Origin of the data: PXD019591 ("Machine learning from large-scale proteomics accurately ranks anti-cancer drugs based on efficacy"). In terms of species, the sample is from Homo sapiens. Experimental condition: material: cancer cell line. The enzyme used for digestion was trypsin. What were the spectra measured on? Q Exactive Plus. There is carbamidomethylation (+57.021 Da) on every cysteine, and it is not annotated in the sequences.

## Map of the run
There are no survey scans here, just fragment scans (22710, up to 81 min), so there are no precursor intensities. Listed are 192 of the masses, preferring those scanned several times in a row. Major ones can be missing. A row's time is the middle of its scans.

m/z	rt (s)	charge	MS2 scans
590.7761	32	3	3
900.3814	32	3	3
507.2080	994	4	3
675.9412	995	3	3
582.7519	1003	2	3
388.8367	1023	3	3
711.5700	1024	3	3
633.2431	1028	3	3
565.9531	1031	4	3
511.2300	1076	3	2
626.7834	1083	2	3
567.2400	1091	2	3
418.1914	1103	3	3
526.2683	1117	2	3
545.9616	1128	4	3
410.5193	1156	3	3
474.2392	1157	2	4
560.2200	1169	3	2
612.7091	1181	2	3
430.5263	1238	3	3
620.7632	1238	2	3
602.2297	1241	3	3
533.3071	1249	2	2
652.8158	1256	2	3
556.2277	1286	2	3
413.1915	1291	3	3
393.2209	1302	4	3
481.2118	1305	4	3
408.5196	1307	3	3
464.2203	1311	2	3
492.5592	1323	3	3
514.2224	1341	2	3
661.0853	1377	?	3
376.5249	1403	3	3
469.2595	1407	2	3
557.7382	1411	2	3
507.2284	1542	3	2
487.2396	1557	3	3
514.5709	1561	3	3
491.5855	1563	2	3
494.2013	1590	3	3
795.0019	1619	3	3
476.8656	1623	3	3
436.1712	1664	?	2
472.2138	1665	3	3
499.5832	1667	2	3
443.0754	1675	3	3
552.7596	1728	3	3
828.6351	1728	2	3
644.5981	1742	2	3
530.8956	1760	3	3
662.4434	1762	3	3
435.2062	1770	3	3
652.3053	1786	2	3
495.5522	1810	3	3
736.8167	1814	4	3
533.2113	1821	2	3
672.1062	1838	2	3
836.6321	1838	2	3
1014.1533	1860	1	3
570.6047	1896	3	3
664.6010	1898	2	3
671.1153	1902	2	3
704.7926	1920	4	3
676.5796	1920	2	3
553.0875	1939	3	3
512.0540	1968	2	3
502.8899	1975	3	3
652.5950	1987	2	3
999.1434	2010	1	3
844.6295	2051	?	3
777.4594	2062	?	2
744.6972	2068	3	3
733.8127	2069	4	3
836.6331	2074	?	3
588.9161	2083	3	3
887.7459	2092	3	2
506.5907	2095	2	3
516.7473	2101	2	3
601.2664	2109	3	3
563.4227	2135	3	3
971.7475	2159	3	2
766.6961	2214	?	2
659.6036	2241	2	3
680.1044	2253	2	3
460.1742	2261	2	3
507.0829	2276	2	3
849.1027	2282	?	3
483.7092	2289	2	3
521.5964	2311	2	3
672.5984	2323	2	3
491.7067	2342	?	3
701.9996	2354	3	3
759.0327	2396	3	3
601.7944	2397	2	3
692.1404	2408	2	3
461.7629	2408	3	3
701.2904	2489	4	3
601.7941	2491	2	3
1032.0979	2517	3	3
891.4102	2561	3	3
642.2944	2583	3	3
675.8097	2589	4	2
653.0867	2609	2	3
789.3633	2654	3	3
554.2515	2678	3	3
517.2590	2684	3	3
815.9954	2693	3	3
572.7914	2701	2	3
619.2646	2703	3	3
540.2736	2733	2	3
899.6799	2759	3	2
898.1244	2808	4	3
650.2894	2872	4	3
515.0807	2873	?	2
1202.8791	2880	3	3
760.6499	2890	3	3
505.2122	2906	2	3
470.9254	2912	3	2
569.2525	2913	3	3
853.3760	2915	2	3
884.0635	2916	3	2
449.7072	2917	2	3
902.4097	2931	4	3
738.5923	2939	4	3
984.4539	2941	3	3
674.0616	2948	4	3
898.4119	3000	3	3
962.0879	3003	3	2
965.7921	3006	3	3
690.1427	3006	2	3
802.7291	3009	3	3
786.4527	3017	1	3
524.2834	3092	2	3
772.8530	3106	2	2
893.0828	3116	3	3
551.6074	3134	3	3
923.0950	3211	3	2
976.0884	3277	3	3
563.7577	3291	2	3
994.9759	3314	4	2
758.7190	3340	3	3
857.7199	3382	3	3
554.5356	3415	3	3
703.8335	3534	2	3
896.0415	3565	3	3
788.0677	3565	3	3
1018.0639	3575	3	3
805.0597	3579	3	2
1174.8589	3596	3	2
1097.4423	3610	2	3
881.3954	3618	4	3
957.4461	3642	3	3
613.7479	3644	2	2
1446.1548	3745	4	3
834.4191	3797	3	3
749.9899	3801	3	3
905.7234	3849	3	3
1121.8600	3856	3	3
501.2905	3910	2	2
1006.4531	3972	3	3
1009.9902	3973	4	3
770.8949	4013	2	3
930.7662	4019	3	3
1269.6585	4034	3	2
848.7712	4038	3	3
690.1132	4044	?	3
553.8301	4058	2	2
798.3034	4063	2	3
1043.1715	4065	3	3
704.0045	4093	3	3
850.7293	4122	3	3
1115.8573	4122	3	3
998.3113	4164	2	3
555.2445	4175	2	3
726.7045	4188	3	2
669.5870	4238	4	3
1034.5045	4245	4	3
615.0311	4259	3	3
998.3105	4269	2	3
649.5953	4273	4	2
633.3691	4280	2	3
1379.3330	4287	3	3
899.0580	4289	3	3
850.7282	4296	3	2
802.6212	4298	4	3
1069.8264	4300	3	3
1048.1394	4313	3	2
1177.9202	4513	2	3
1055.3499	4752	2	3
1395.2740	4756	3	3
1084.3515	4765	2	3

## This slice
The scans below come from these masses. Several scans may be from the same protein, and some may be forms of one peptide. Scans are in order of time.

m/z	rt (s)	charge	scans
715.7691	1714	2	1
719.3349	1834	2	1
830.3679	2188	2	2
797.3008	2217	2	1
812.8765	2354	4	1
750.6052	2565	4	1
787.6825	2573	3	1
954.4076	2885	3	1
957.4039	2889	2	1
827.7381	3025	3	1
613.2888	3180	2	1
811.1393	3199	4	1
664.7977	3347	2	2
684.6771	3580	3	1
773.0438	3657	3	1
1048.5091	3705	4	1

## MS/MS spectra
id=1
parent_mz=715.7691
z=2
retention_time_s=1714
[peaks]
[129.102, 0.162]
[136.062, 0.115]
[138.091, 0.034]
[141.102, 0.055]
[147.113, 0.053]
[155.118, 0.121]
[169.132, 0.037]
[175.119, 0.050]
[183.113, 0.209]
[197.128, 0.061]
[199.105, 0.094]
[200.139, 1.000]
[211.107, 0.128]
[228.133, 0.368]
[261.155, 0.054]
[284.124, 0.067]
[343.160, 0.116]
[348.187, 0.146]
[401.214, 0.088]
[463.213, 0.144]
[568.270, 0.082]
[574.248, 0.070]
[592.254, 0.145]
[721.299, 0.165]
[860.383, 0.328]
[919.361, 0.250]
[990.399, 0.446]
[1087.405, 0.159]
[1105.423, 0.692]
Peptide: NLDAS[Phospho]EEEDSNK (99%)
From: Zinc finger Ran-binding domain-containing protein 2 (ZRANB2, O95218)
Interpreted peaks:
m/z 147.113: y1 +K
m/z 261.155: y2 +N
m/z 348.187: y3 +S
m/z 463.213: y4 +D
m/z 592.254: y5 +E
m/z 721.299: y6 +E
m/z 228.133: b2 +NL
m/z 343.160: b3 +D
m/z 129.102: y1-H2O
m/z 574.248: y5-H2O
m/z 919.361: y8-H3PO4
m/z 990.399: y9-H3PO4
m/z 1105.423: y10-H3PO4
m/z 211.107: b2-NH3
m/z 200.139: a2

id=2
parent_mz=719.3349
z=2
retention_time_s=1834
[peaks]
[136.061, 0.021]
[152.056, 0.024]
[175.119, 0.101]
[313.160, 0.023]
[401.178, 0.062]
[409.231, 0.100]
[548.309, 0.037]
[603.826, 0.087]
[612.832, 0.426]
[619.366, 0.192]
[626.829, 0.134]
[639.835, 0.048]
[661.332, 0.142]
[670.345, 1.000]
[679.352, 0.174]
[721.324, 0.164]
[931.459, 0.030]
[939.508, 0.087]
Peptide: DERPGPS[Phospho]PLPHR (99%)
From: U1 small nuclear ribonucleoprotein 70 kDa (SNRNP70, P08621)
Interpreted peaks:
m/z 175.119: y1 +R
m/z 409.231: y3 +PH
m/z 619.366: y5 +PL
m/z 401.178: b3 +DER
m/z 939.508: y9-H3PO4
m/z 548.309: y10-H3PO4++
m/z 612.832: y11-H3PO4++
m/z 721.324: b7-H3PO4
m/z 931.459: b9-H3PO4
m/z 670.345: parent-H3PO4++

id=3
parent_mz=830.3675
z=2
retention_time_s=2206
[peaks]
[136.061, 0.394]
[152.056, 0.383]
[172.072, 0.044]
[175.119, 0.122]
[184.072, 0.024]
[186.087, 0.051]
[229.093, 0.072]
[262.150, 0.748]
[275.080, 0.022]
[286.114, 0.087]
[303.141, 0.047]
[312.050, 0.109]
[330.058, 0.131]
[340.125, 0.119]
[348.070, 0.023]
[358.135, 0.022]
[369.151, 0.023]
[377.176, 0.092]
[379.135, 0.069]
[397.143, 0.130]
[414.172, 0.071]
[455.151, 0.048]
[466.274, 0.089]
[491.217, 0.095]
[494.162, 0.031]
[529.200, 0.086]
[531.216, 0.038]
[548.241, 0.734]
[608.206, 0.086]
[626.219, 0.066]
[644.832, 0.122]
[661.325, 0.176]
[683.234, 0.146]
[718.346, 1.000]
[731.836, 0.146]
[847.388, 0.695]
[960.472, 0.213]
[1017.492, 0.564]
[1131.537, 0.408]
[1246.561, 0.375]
Peptide: GGGGGQDNGLEGLGNDSR (99%)
From: U1 small nuclear ribonucleoprotein 70 kDa (SNRNP70, P08621)
Interpreted peaks:
m/z 175.119: y1 +R
m/z 262.150: y2 +S
m/z 377.176: y3 +D
m/z 491.217: y4 +N
m/z 548.241: y5 +G
m/z 661.325: y6 +L
m/z 718.346: y7 +G
m/z 847.388: y8 +E
m/z 960.472: y9 +L
m/z 1017.492: y10 +G
m/z 1131.537: y11 +N
m/z 1246.561: y12 +D
m/z 172.072: b3 +GGG
m/z 229.093: b4 +G
m/z 286.114: b5 +G
m/z 414.172: b6 +Q
m/z 529.200: b7 +D
m/z 531.216: y5-NH3
m/z 397.143: b6-NH3
m/z 626.219: b8-NH3
m/z 683.234: b9-NH3
m/z 186.087: int(GQ)
m/z 358.135: int(QDN)

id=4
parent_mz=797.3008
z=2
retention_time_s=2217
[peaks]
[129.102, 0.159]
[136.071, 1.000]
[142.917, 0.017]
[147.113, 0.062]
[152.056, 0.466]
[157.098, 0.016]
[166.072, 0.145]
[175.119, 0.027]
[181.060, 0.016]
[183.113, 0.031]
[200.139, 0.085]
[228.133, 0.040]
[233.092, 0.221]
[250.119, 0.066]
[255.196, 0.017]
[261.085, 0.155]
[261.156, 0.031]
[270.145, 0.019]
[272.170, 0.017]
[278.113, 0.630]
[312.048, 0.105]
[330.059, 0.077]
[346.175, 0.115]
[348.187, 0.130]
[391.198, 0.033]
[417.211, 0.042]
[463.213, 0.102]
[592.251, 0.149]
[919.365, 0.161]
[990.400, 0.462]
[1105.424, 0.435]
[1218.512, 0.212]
Compared with scan 1, the neutral mass is about 163.06 Da heavier. Shared peaks include scan 1's y1, y2, y3, y4 and y5. Shifted by that mass: that scan's b2 to 391.198 (b3 here).
Peptide: YNLDAS[Phospho]EEEDSNK (99%)
From: Zinc finger Ran-binding domain-containing protein 2 (ZRANB2, O95218)
Interpreted peaks:
m/z 147.113: y1 +K
m/z 261.156: y2 +N
m/z 348.187: y3 +S
m/z 463.213: y4 +D
m/z 592.251: y5 +E
m/z 278.113: b2 +YN
m/z 391.198: b3 +L
m/z 129.102: y1-H2O
m/z 919.365: y8-H3PO4
m/z 990.400: y9-H3PO4
m/z 1105.424: y10-H3PO4
m/z 1218.512: y11-H3PO4
m/z 261.085: b2-NH3
m/z 250.119: a2
m/z 200.139: int(NL-CO)
m/z 228.133: int(NL)

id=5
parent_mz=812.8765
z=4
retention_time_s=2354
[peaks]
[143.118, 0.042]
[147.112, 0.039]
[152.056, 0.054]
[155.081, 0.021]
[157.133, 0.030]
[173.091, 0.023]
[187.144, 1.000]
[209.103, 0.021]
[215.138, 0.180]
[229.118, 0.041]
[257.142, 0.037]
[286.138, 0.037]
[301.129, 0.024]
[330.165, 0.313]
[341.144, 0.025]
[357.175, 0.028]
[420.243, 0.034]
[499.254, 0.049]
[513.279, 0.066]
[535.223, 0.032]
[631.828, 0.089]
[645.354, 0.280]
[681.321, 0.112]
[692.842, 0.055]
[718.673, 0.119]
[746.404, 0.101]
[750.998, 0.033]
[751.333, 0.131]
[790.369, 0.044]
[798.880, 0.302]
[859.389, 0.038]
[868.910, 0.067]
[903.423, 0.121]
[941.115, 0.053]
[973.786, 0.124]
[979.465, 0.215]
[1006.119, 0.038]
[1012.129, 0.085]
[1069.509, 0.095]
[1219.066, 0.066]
Peptide: TIDLGAAAHYTGDKAS[Phospho]PDQNASTHTPQSSVK (85%)
From: Clathrin interactor 1 (CLINT1, Q14677)
Interpreted peaks:
m/z 147.112: y1 +K
m/z 420.243: y4 +SSV
m/z 645.354: y6 +PQ
m/z 746.404: y7 +T
m/z 692.842: y13++
m/z 798.880: y15++ +PD
m/z 973.786: y28+++
m/z 1012.129: y29+++ +D
m/z 215.138: b2 +TI
m/z 330.165: b3 +D
m/z 790.369: y15-NH3++
m/z 868.910: y17-H3PO4++
m/z 1069.509: y21-H3PO4++
m/z 187.144: a2
m/z 209.103: int(AH)
m/z 229.118: int(ID)
m/z 286.138: int(DLG)
m/z 301.129: int(HY)
m/z 341.144: int(PDQ)
m/z 357.175: int(DLGA)

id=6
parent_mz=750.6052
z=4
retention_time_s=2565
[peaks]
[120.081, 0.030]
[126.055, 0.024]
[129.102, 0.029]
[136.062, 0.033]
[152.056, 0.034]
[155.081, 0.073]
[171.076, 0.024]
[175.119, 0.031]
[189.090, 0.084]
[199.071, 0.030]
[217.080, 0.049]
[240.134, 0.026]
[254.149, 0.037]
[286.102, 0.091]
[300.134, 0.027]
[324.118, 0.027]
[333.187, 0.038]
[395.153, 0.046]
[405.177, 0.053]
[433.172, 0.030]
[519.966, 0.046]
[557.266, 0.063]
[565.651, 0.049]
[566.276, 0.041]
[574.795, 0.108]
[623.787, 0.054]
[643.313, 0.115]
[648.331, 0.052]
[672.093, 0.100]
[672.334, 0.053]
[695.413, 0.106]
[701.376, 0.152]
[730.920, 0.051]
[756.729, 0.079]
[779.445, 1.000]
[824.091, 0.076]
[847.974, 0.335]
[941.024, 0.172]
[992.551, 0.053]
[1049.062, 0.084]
Peptide: SES[Phospho]FSNGNSESVHPALQRPAEPQVPVR (60%) / SESFS[Phospho]NGNSESVHPALQRPAEPQVPVR (15%) / S[Phospho]ESFSNGNSESVHPALQRPAEPQVPVR (10%)
These differ only in where the modification sits.
From: Mitogen-activated protein kinase kinase kinase kinase 4 (MAP4K4, O95819)
Interpreted peaks (best match):
m/z 175.119: y1 +R
m/z 695.413: y6
m/z 992.551: y9 +PAE
m/z 730.920: y13++
m/z 779.445: y14++ +P
m/z 519.966: y14+++
m/z 847.974: y15++ +H
m/z 565.651: y15+++
m/z 941.024: y17++ +SV
m/z 1049.062: y19++ +SE
m/z 756.729: y21+++ +GN
m/z 217.080: b2 +SE
m/z 199.071: b2-H2O
m/z 286.102: b3-H3PO4
m/z 433.172: b4-H3PO4
m/z 120.081: imm(F)

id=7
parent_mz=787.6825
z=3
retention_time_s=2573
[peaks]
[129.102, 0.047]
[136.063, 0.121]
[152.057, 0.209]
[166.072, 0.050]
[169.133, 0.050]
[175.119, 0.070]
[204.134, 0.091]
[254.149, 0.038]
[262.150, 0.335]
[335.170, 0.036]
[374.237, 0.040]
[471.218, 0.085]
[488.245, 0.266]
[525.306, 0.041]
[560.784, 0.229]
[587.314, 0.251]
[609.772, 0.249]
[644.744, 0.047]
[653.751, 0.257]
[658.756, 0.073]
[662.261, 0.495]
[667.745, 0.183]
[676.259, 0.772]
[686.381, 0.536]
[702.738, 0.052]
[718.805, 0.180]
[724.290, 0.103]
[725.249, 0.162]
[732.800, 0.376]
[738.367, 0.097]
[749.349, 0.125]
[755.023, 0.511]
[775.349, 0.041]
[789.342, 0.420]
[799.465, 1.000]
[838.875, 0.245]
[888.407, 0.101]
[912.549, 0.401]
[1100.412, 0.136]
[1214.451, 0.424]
Peptide: S[Phospho]EDEERENENHLLVVPESR (99%)
From: Cyclin-dependent kinase 11A (CDK11A, Q9UQ88) (or a close relative)
Interpreted peaks:
m/z 175.119: y1 +R
m/z 262.150: y2 +S
m/z 488.245: y4 +PE
m/z 587.314: y5 +V
m/z 686.381: y6 +V
m/z 799.465: y7 +L
m/z 912.549: y8 +L
m/z 525.306: y9++ +H
m/z 725.249: b11++
m/z 471.218: y4-NH3
m/z 1100.412: b9-H3PO4
m/z 1214.451: b10-H3PO4
m/z 676.259: b11-H3PO4++
m/z 732.800: b12-H3PO4++
m/z 789.342: b13-H3PO4++
m/z 838.875: b14-H3PO4++
m/z 888.407: b15-H3PO4++
m/z 755.023: parent-H3PO4+++

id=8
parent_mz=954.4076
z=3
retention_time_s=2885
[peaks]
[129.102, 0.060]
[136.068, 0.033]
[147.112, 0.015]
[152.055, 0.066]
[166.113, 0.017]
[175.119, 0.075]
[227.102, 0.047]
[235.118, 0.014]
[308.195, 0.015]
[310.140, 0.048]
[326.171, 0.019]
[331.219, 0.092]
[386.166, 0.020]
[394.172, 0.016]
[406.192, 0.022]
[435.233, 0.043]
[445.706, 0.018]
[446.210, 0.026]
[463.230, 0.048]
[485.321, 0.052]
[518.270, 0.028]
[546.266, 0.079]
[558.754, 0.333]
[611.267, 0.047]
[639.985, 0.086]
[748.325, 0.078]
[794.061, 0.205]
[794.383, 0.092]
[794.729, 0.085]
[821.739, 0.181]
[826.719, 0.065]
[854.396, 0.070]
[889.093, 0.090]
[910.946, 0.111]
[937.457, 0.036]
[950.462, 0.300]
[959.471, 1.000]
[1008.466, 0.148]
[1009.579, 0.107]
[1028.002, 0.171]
Peptide: S[Phospho]DTPEVHPPLPISQS[Phospho]PENESNDRR (40%) / SDT[Phospho]PEVHPPLPISQS[Phospho]PENESNDRR (35%) / S[Phospho]DTPEVHPPLPIS[Phospho]QSPENESNDRR (5%) / SDT[Phospho]PEVHPPLPIS[Phospho]QSPENESNDRR (5%)
These differ only in where the modification sits.
From: Histone-lysine N-methyltransferase 2A (KMT2A, Q03164)
Interpreted peaks (best match):
m/z 175.119: y1 +R
m/z 331.219: y2 +R
m/z 166.113: y2++
m/z 445.706: y7++
m/z 558.754: y9++ +PE
m/z 1008.466: y17++
m/z 826.719: y21+++
m/z 910.946: y16-H3PO4++
m/z 959.471: y17-H3PO4++
m/z 1028.002: y18-H3PO4++
m/z 611.267: b6-H3PO4
m/z 748.325: b7-H3PO4
m/z 227.102: int(PE)
m/z 235.118: int(HP)
m/z 308.195: int(PPL)
m/z 326.171: int(PEV)
m/z 463.230: int(PEVH)

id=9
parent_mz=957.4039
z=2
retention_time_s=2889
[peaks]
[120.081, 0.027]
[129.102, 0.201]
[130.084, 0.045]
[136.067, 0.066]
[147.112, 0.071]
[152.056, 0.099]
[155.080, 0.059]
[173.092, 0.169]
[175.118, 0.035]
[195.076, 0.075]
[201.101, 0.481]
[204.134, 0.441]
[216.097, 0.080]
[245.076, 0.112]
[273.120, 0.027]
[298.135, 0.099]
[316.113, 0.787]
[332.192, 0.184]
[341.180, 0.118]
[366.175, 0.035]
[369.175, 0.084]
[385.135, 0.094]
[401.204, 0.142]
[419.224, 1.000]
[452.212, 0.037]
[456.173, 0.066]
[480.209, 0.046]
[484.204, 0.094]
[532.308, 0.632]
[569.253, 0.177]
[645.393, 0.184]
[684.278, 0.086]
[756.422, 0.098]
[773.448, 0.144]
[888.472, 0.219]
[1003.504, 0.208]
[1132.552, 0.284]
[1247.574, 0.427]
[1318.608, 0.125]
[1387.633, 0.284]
Peptide: AEDIS[Phospho]ADEDDQILSQGK (99%)
From: Ribosomal RNA processing protein 1 homolog B (RRP1B, Q14684)
Interpreted peaks:
m/z 147.112: y1 +K
m/z 204.134: y2 +G
m/z 332.192: y3 +Q
m/z 419.224: y4 +S
m/z 532.308: y5 +L
m/z 645.393: y6 +I
m/z 773.448: y7 +Q
m/z 888.472: y8 +D
m/z 1003.504: y9 +D
m/z 1132.552: y10 +E
m/z 1247.574: y11 +D
m/z 1318.608: y12 +A
m/z 316.113: b3 +AED
m/z 129.102: y1-H2O
m/z 130.084: y1-NH3
m/z 756.422: y7-NH3
m/z 1387.633: y13-H3PO4
m/z 569.253: b6-H3PO4
m/z 684.278: b7-H3PO4
m/z 173.092: a2
m/z 216.097: int(SQ)
m/z 245.076: int(ED)
m/z 273.120: int(SQG)

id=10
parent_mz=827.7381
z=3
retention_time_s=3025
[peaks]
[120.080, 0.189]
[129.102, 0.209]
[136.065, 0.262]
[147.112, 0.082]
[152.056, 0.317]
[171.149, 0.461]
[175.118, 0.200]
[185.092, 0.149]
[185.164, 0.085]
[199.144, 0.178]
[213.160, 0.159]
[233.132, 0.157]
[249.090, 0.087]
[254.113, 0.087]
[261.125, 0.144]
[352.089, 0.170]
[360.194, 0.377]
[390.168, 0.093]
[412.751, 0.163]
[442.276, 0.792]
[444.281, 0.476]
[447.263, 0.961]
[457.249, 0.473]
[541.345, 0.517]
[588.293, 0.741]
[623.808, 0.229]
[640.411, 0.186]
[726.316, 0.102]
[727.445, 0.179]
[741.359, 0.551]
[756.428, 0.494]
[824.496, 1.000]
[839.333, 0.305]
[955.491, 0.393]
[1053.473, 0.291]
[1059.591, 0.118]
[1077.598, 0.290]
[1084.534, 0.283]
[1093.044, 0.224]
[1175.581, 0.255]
Peptide: LSEGEGNGPPPTVAPSS[Phospho]PSVVPVAR (80%) / LSEGEGNGPPPTVAPS[Phospho]SPSVVPVAR (10%)
These differ only in where the modification sits.
From: TBC1 domain family member 2B (TBC1D2B, Q9UPU7)
Interpreted peaks (best match):
m/z 175.118: y1 +R
m/z 442.276: y4 +PVA
m/z 541.345: y5 +V
m/z 640.411: y6 +V
m/z 727.445: y7 +S
m/z 824.496: y8 +P
m/z 412.751: y8++
m/z 1175.581: y11 +PSS[Phospho]
m/z 588.293: y11++
m/z 623.808: y12++ +A
m/z 447.263: y9-H3PO4++
m/z 1077.598: y11-H3PO4
m/z 171.149: int(VV-CO)
m/z 185.092: int(PS)
m/z 199.144: int(VV)
m/z 352.089: int(PSS[Phospho])

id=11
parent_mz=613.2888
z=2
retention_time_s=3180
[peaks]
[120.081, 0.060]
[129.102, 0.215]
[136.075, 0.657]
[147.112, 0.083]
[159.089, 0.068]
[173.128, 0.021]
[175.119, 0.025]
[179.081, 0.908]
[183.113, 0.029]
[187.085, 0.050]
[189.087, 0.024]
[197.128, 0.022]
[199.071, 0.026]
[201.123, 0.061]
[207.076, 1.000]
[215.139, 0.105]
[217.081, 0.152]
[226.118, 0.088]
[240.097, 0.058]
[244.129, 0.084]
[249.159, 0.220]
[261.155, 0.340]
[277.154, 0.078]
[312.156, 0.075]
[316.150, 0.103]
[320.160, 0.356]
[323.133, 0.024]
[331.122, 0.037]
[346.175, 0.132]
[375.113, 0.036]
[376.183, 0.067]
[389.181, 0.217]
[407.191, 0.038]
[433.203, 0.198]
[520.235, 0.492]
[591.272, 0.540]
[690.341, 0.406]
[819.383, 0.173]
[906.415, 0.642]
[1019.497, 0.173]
Peptide: [Carbamyl]-YLSEVASGDNK (85%)
From: 14-3-3 protein beta/alpha (YWHAB, P31946)
Interpreted peaks:
m/z 147.112: y1 +K
m/z 261.155: y2 +N
m/z 376.183: y3 +D
m/z 433.203: y4 +G
m/z 520.235: y5 +S
m/z 591.272: y6 +A
m/z 690.341: y7 +V
m/z 819.383: y8 +E
m/z 906.415: y9 +S
m/z 1019.497: y10 +L
m/z 207.076: b1 +[Carbamyl]-Y
m/z 320.160: b2 +L
m/z 407.191: b3 +S
m/z 129.102: y1-H2O
m/z 244.129: y2-NH3
m/z 389.181: b3-H2O
m/z 179.081: a1
m/z 173.128: int(LS-CO)
m/z 183.113: int(LS-H2O)
m/z 189.087: int(SE-CO)
m/z 199.071: int(SE-H2O)
m/z 201.123: int(LS)
m/z 217.081: int(SE)
m/z 316.150: int(SEV)
m/z 331.122: int(ASGD)
m/z 136.075: imm(Y)

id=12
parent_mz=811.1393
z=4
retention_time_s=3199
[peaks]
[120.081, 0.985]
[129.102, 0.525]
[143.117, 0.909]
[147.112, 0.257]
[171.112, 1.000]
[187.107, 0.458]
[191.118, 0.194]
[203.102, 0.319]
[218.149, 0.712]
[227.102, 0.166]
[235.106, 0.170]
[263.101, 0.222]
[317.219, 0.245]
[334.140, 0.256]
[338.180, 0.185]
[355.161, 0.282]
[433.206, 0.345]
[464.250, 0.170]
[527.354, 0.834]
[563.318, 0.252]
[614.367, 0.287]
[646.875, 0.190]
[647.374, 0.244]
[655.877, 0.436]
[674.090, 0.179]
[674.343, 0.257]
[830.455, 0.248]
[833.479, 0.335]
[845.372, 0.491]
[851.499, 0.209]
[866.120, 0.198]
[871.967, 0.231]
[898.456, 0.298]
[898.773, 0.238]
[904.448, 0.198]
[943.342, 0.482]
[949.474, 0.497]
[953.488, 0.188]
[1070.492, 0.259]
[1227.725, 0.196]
Peptide: VAFDPEQKPLHGVLKT[Phospho]PTSS[Phospho]PASS[Phospho]PLVAK (35%) / VAFDPEQKPLHGVLKT[Phospho]PTSS[Phospho]PAS[Phospho]SPLVAK (10%) / VAFDPEQKPLHGVLKT[Phospho]PTS[Phospho]SPASS[Phospho]PLVAK (10%) / VAFDPEQKPLHGVLKTPTS[Phospho]S[Phospho]PASS[Phospho]PLVAK (5%)
These differ only in where the modification sits.
From: Ribosomal RNA processing protein 1 homolog B (RRP1B, Q14684), if the peptide is right
Interpreted peaks (best match):
m/z 147.112: y1 +K
m/z 218.149: y2 +A
m/z 317.219: y3 +V
m/z 527.354: y5 +PL
m/z 949.474: y9
m/z 171.112: b2 +VA
m/z 433.206: b4 +FD
m/z 830.455: b15++
m/z 129.102: y1-H2O
m/z 851.499: y9-H3PO4
m/z 143.117: a2
m/z 227.102: int(PE)
m/z 235.106: int(FD-CO)
m/z 263.101: int(FD)
m/z 334.140: int(AFD)
m/z 355.161: int(PEQ)
m/z 120.081: imm(F)

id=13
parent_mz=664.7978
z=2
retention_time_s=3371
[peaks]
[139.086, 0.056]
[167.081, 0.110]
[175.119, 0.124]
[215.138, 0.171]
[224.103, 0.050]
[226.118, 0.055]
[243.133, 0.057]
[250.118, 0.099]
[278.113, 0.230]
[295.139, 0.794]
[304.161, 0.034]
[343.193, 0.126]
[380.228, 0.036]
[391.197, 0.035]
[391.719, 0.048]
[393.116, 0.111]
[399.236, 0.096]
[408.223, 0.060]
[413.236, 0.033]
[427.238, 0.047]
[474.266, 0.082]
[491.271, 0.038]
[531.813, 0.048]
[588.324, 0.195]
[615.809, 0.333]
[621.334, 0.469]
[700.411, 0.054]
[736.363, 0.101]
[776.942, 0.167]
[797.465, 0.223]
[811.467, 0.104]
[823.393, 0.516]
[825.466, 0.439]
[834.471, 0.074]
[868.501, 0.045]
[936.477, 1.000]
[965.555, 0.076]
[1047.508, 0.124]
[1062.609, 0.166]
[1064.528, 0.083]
Peptide: S[Phospho]PQLSDFGLER (99%)
From: Spindle and kinetochore-associated protein 3 (SKA3, Q8IX90)
Interpreted peaks:
m/z 175.119: y1 +R
m/z 304.161: y2 +E
m/z 474.266: y4 +GL
m/z 621.334: y5 +F
m/z 736.363: y6 +D
m/z 823.393: y7 +S
m/z 936.477: y8 +L
m/z 1064.528: y9 +Q
m/z 393.116: b3 +S[Phospho]PQ
m/z 399.236: y3-H2O
m/z 1047.508: y9-NH3
m/z 167.081: b2-H3PO4
m/z 295.139: b3-H3PO4
m/z 408.223: b4-H3PO4
m/z 615.809: parent-H3PO4++
m/z 215.138: int(LE-CO)
m/z 226.118: int(PQ)
m/z 243.133: int(LE)

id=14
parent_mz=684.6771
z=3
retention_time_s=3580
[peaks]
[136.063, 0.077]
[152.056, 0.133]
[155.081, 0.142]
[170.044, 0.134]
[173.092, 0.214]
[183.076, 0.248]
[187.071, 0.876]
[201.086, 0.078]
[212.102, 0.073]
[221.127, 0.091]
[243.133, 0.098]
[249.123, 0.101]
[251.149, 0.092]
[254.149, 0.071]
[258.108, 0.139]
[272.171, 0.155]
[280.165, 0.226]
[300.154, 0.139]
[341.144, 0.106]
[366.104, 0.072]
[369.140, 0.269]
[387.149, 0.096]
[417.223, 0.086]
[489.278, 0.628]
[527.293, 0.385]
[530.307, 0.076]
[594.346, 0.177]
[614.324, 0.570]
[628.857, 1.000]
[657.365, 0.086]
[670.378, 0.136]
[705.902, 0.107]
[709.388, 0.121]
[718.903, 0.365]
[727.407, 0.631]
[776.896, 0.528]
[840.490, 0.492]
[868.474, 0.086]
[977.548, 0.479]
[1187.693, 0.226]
Peptide: EAGELPTS[Phospho]PLHLLSPGTPR (98%)
From: Lethal(3)malignant brain tumor-like protein 2 (L3MBTL2, Q969R5)
Interpreted peaks:
m/z 272.171: y2 +PR
m/z 527.293: y5 +PGT
m/z 614.324: y6 +S
m/z 727.407: y7 +L
m/z 840.490: y8 +L
m/z 977.548: y9 +H
m/z 489.278: y9++
m/z 1187.693: y11 +PL
m/z 594.346: y11++
m/z 776.896: y14++ +PTS[Phospho]
m/z 201.086: b2 +EA
m/z 258.108: b3 +G
m/z 387.149: b4 +E
m/z 628.857: y12-H3PO4++
m/z 183.076: b2-H2O
m/z 369.140: b4-H2O
m/z 173.092: a2
m/z 155.081: int(PG)
m/z 187.071: int(GE)
m/z 243.133: int(EL)
m/z 251.149: int(LH)
m/z 300.154: int(GEL)
m/z 366.104: int(PTS[Phospho])

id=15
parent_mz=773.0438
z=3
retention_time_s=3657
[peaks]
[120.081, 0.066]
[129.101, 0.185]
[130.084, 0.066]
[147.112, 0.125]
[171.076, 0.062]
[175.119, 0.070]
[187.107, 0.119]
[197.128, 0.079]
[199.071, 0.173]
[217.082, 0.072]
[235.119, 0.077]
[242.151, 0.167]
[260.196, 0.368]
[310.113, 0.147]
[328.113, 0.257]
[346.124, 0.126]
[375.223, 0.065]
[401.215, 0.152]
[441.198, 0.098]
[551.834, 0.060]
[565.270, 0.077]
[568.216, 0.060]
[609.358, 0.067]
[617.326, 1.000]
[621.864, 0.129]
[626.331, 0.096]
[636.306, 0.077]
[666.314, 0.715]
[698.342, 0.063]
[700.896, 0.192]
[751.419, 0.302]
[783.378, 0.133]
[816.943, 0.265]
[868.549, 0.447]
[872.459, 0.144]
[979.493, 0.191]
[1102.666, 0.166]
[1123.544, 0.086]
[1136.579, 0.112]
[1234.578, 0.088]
Peptide: ESELQMTSAAS[Phospho]PHPGLLLDLK (95%)
From: Zinc finger protein 106 (ZNF106, Q9H2Y7)
Interpreted peaks:
m/z 147.112: y1 +K
m/z 260.196: y2 +L
m/z 375.223: y3 +D
m/z 868.549: y8
m/z 1102.666: y10 +PH
m/z 551.834: y10++
m/z 217.082: b2 +ES
m/z 346.124: b3 +E
m/z 129.101: y1-H2O
m/z 130.084: y1-NH3
m/z 626.331: y11-H2O++
m/z 621.864: y12-H3PO4++
m/z 700.896: y14-H3PO4++
m/z 751.419: y15-H3PO4++
m/z 816.943: y16-H3PO4++
m/z 199.071: b2-H2O
m/z 328.113: b3-H2O
m/z 441.198: b4-H2O
m/z 235.119: int(PH)
m/z 242.151: int(LQ)
m/z 609.358: int(PGLLLD)

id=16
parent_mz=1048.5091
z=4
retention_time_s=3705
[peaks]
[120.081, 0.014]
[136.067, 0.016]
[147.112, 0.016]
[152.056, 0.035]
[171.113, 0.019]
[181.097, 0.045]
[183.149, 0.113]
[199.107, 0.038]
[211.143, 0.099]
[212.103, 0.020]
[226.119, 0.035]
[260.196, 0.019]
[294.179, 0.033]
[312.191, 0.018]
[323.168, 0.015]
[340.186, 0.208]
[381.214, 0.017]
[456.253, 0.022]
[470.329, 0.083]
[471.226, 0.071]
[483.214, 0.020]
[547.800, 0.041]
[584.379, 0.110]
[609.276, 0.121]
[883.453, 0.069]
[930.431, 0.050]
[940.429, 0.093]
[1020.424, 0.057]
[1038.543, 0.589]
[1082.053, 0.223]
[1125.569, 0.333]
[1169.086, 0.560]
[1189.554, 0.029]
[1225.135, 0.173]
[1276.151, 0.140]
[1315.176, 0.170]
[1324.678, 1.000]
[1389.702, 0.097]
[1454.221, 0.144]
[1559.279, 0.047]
Peptide: SSS[Phospho]PTSSLTQPIEM[Oxidation]PTLSSSPTEERPTVGPGQQDNPLLK via the M+1 peak (40%) / SSSPTSS[Phospho]LTQPIEM[Oxidation]PTLSSSPTEERPTVGPGQQDNPLLK via the M+1 peak (10%) / SSSPTS[Phospho]SLTQPIEM[Oxidation]PTLSSSPTEERPTVGPGQQDNPLLK via the M+1 peak (10%) / SS[Phospho]SPTSSLTQPIEM[Oxidation]PTLSSSPTEERPTVGPGQQDNPLLK via the M+1 peak (10%)
These differ only in where the modification sits.
From: Lysine-specific demethylase 3B (KDM3B, Q7LBC6), if the peptide is right
Interpreted peaks (best match):
m/z 147.112: y1 +K
m/z 260.196: y2 +L
m/z 470.329: y4 +PL
m/z 584.379: y5 +N
m/z 1038.543: y19++
m/z 1082.053: y20++ +S
m/z 1125.569: y21++ +S
m/z 1169.086: y22++ +S
m/z 1276.151: y24++ +TL
m/z 1324.678: y25++ +P
m/z 883.453: y25+++
m/z 1559.279: y29-NH3++
m/z 171.113: int(PT-CO)
m/z 181.097: int(PT-H2O)
m/z 183.149: int(PI-CO)
m/z 199.107: int(PT)
m/z 211.143: int(PI)
m/z 212.103: int(NP)
m/z 226.119: int(QP)
m/z 294.179: int(PTL-H2O)
m/z 312.191: int(PTL)
m/z 340.186: int(PIE)

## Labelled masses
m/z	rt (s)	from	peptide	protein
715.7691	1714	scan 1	NLDAS[Phospho]EEEDSNK	ZRANB2
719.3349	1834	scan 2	DERPGPS[Phospho]PLPHR	SNRNP70
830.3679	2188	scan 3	GGGGGQDNGLEGLGNDSR	SNRNP70
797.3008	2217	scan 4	YNLDAS[Phospho]EEEDSNK	ZRANB2
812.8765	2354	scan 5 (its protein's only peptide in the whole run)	TIDLGAAAHYTGDKAS[Phospho]PDQNASTHTPQSSVK	CLINT1 (rests on one peptide)
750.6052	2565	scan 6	SES[Phospho]FSNGNSESVHPALQRPAEPQVPVR (site uncertain)	MAP4K4
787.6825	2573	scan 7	S[Phospho]EDEERENENHLLVVPESR	CDK11A (or a close relative)
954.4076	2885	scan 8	S[Phospho]DTPEVHPPLPISQS[Phospho]PENESNDRR (site uncertain)	KMT2A
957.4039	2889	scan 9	AEDIS[Phospho]ADEDDQILSQGK	RRP1B
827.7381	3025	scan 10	LSEGEGNGPPPTVAPSS[Phospho]PSVVPVAR (site uncertain)	TBC1D2B
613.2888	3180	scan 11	[Carbamyl]-YLSEVASGDNK	YWHAB
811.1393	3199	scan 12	VAFDPEQKPLHGVLKT[Phospho]PTSS[Phospho]PASS[Phospho]PLVAK (only a guess)	RRP1B, if the peptide is right
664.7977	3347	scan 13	S[Phospho]PQLSDFGLER	SKA3
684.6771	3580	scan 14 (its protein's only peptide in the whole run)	EAGELPTS[Phospho]PLHLLSPGTPR	L3MBTL2 (rests on one peptide)
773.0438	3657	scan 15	ESELQMTSAAS[Phospho]PHPGLLLDLK	ZNF106
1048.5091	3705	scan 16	SSS[Phospho]PTSSLTQPIEM[Oxidation]PTLSSSPTEERPTVGPGQQDNPLLK via the M+1 peak (only a guess)	KDM3B, if the peptide is right

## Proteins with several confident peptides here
- Scans 1 and 4: 2 peptides of Zinc finger Ran-binding domain-containing protein 2 (ZRANB2, O95218). These scans cover residues 183-195 of its 330 residues.
- Scans 2 and 3: 2 peptides of U1 small nuclear ribonucleoprotein 70 kDa (SNRNP70, P08621). These scans cover residues 220-231 and 394-411 of its 437 residues.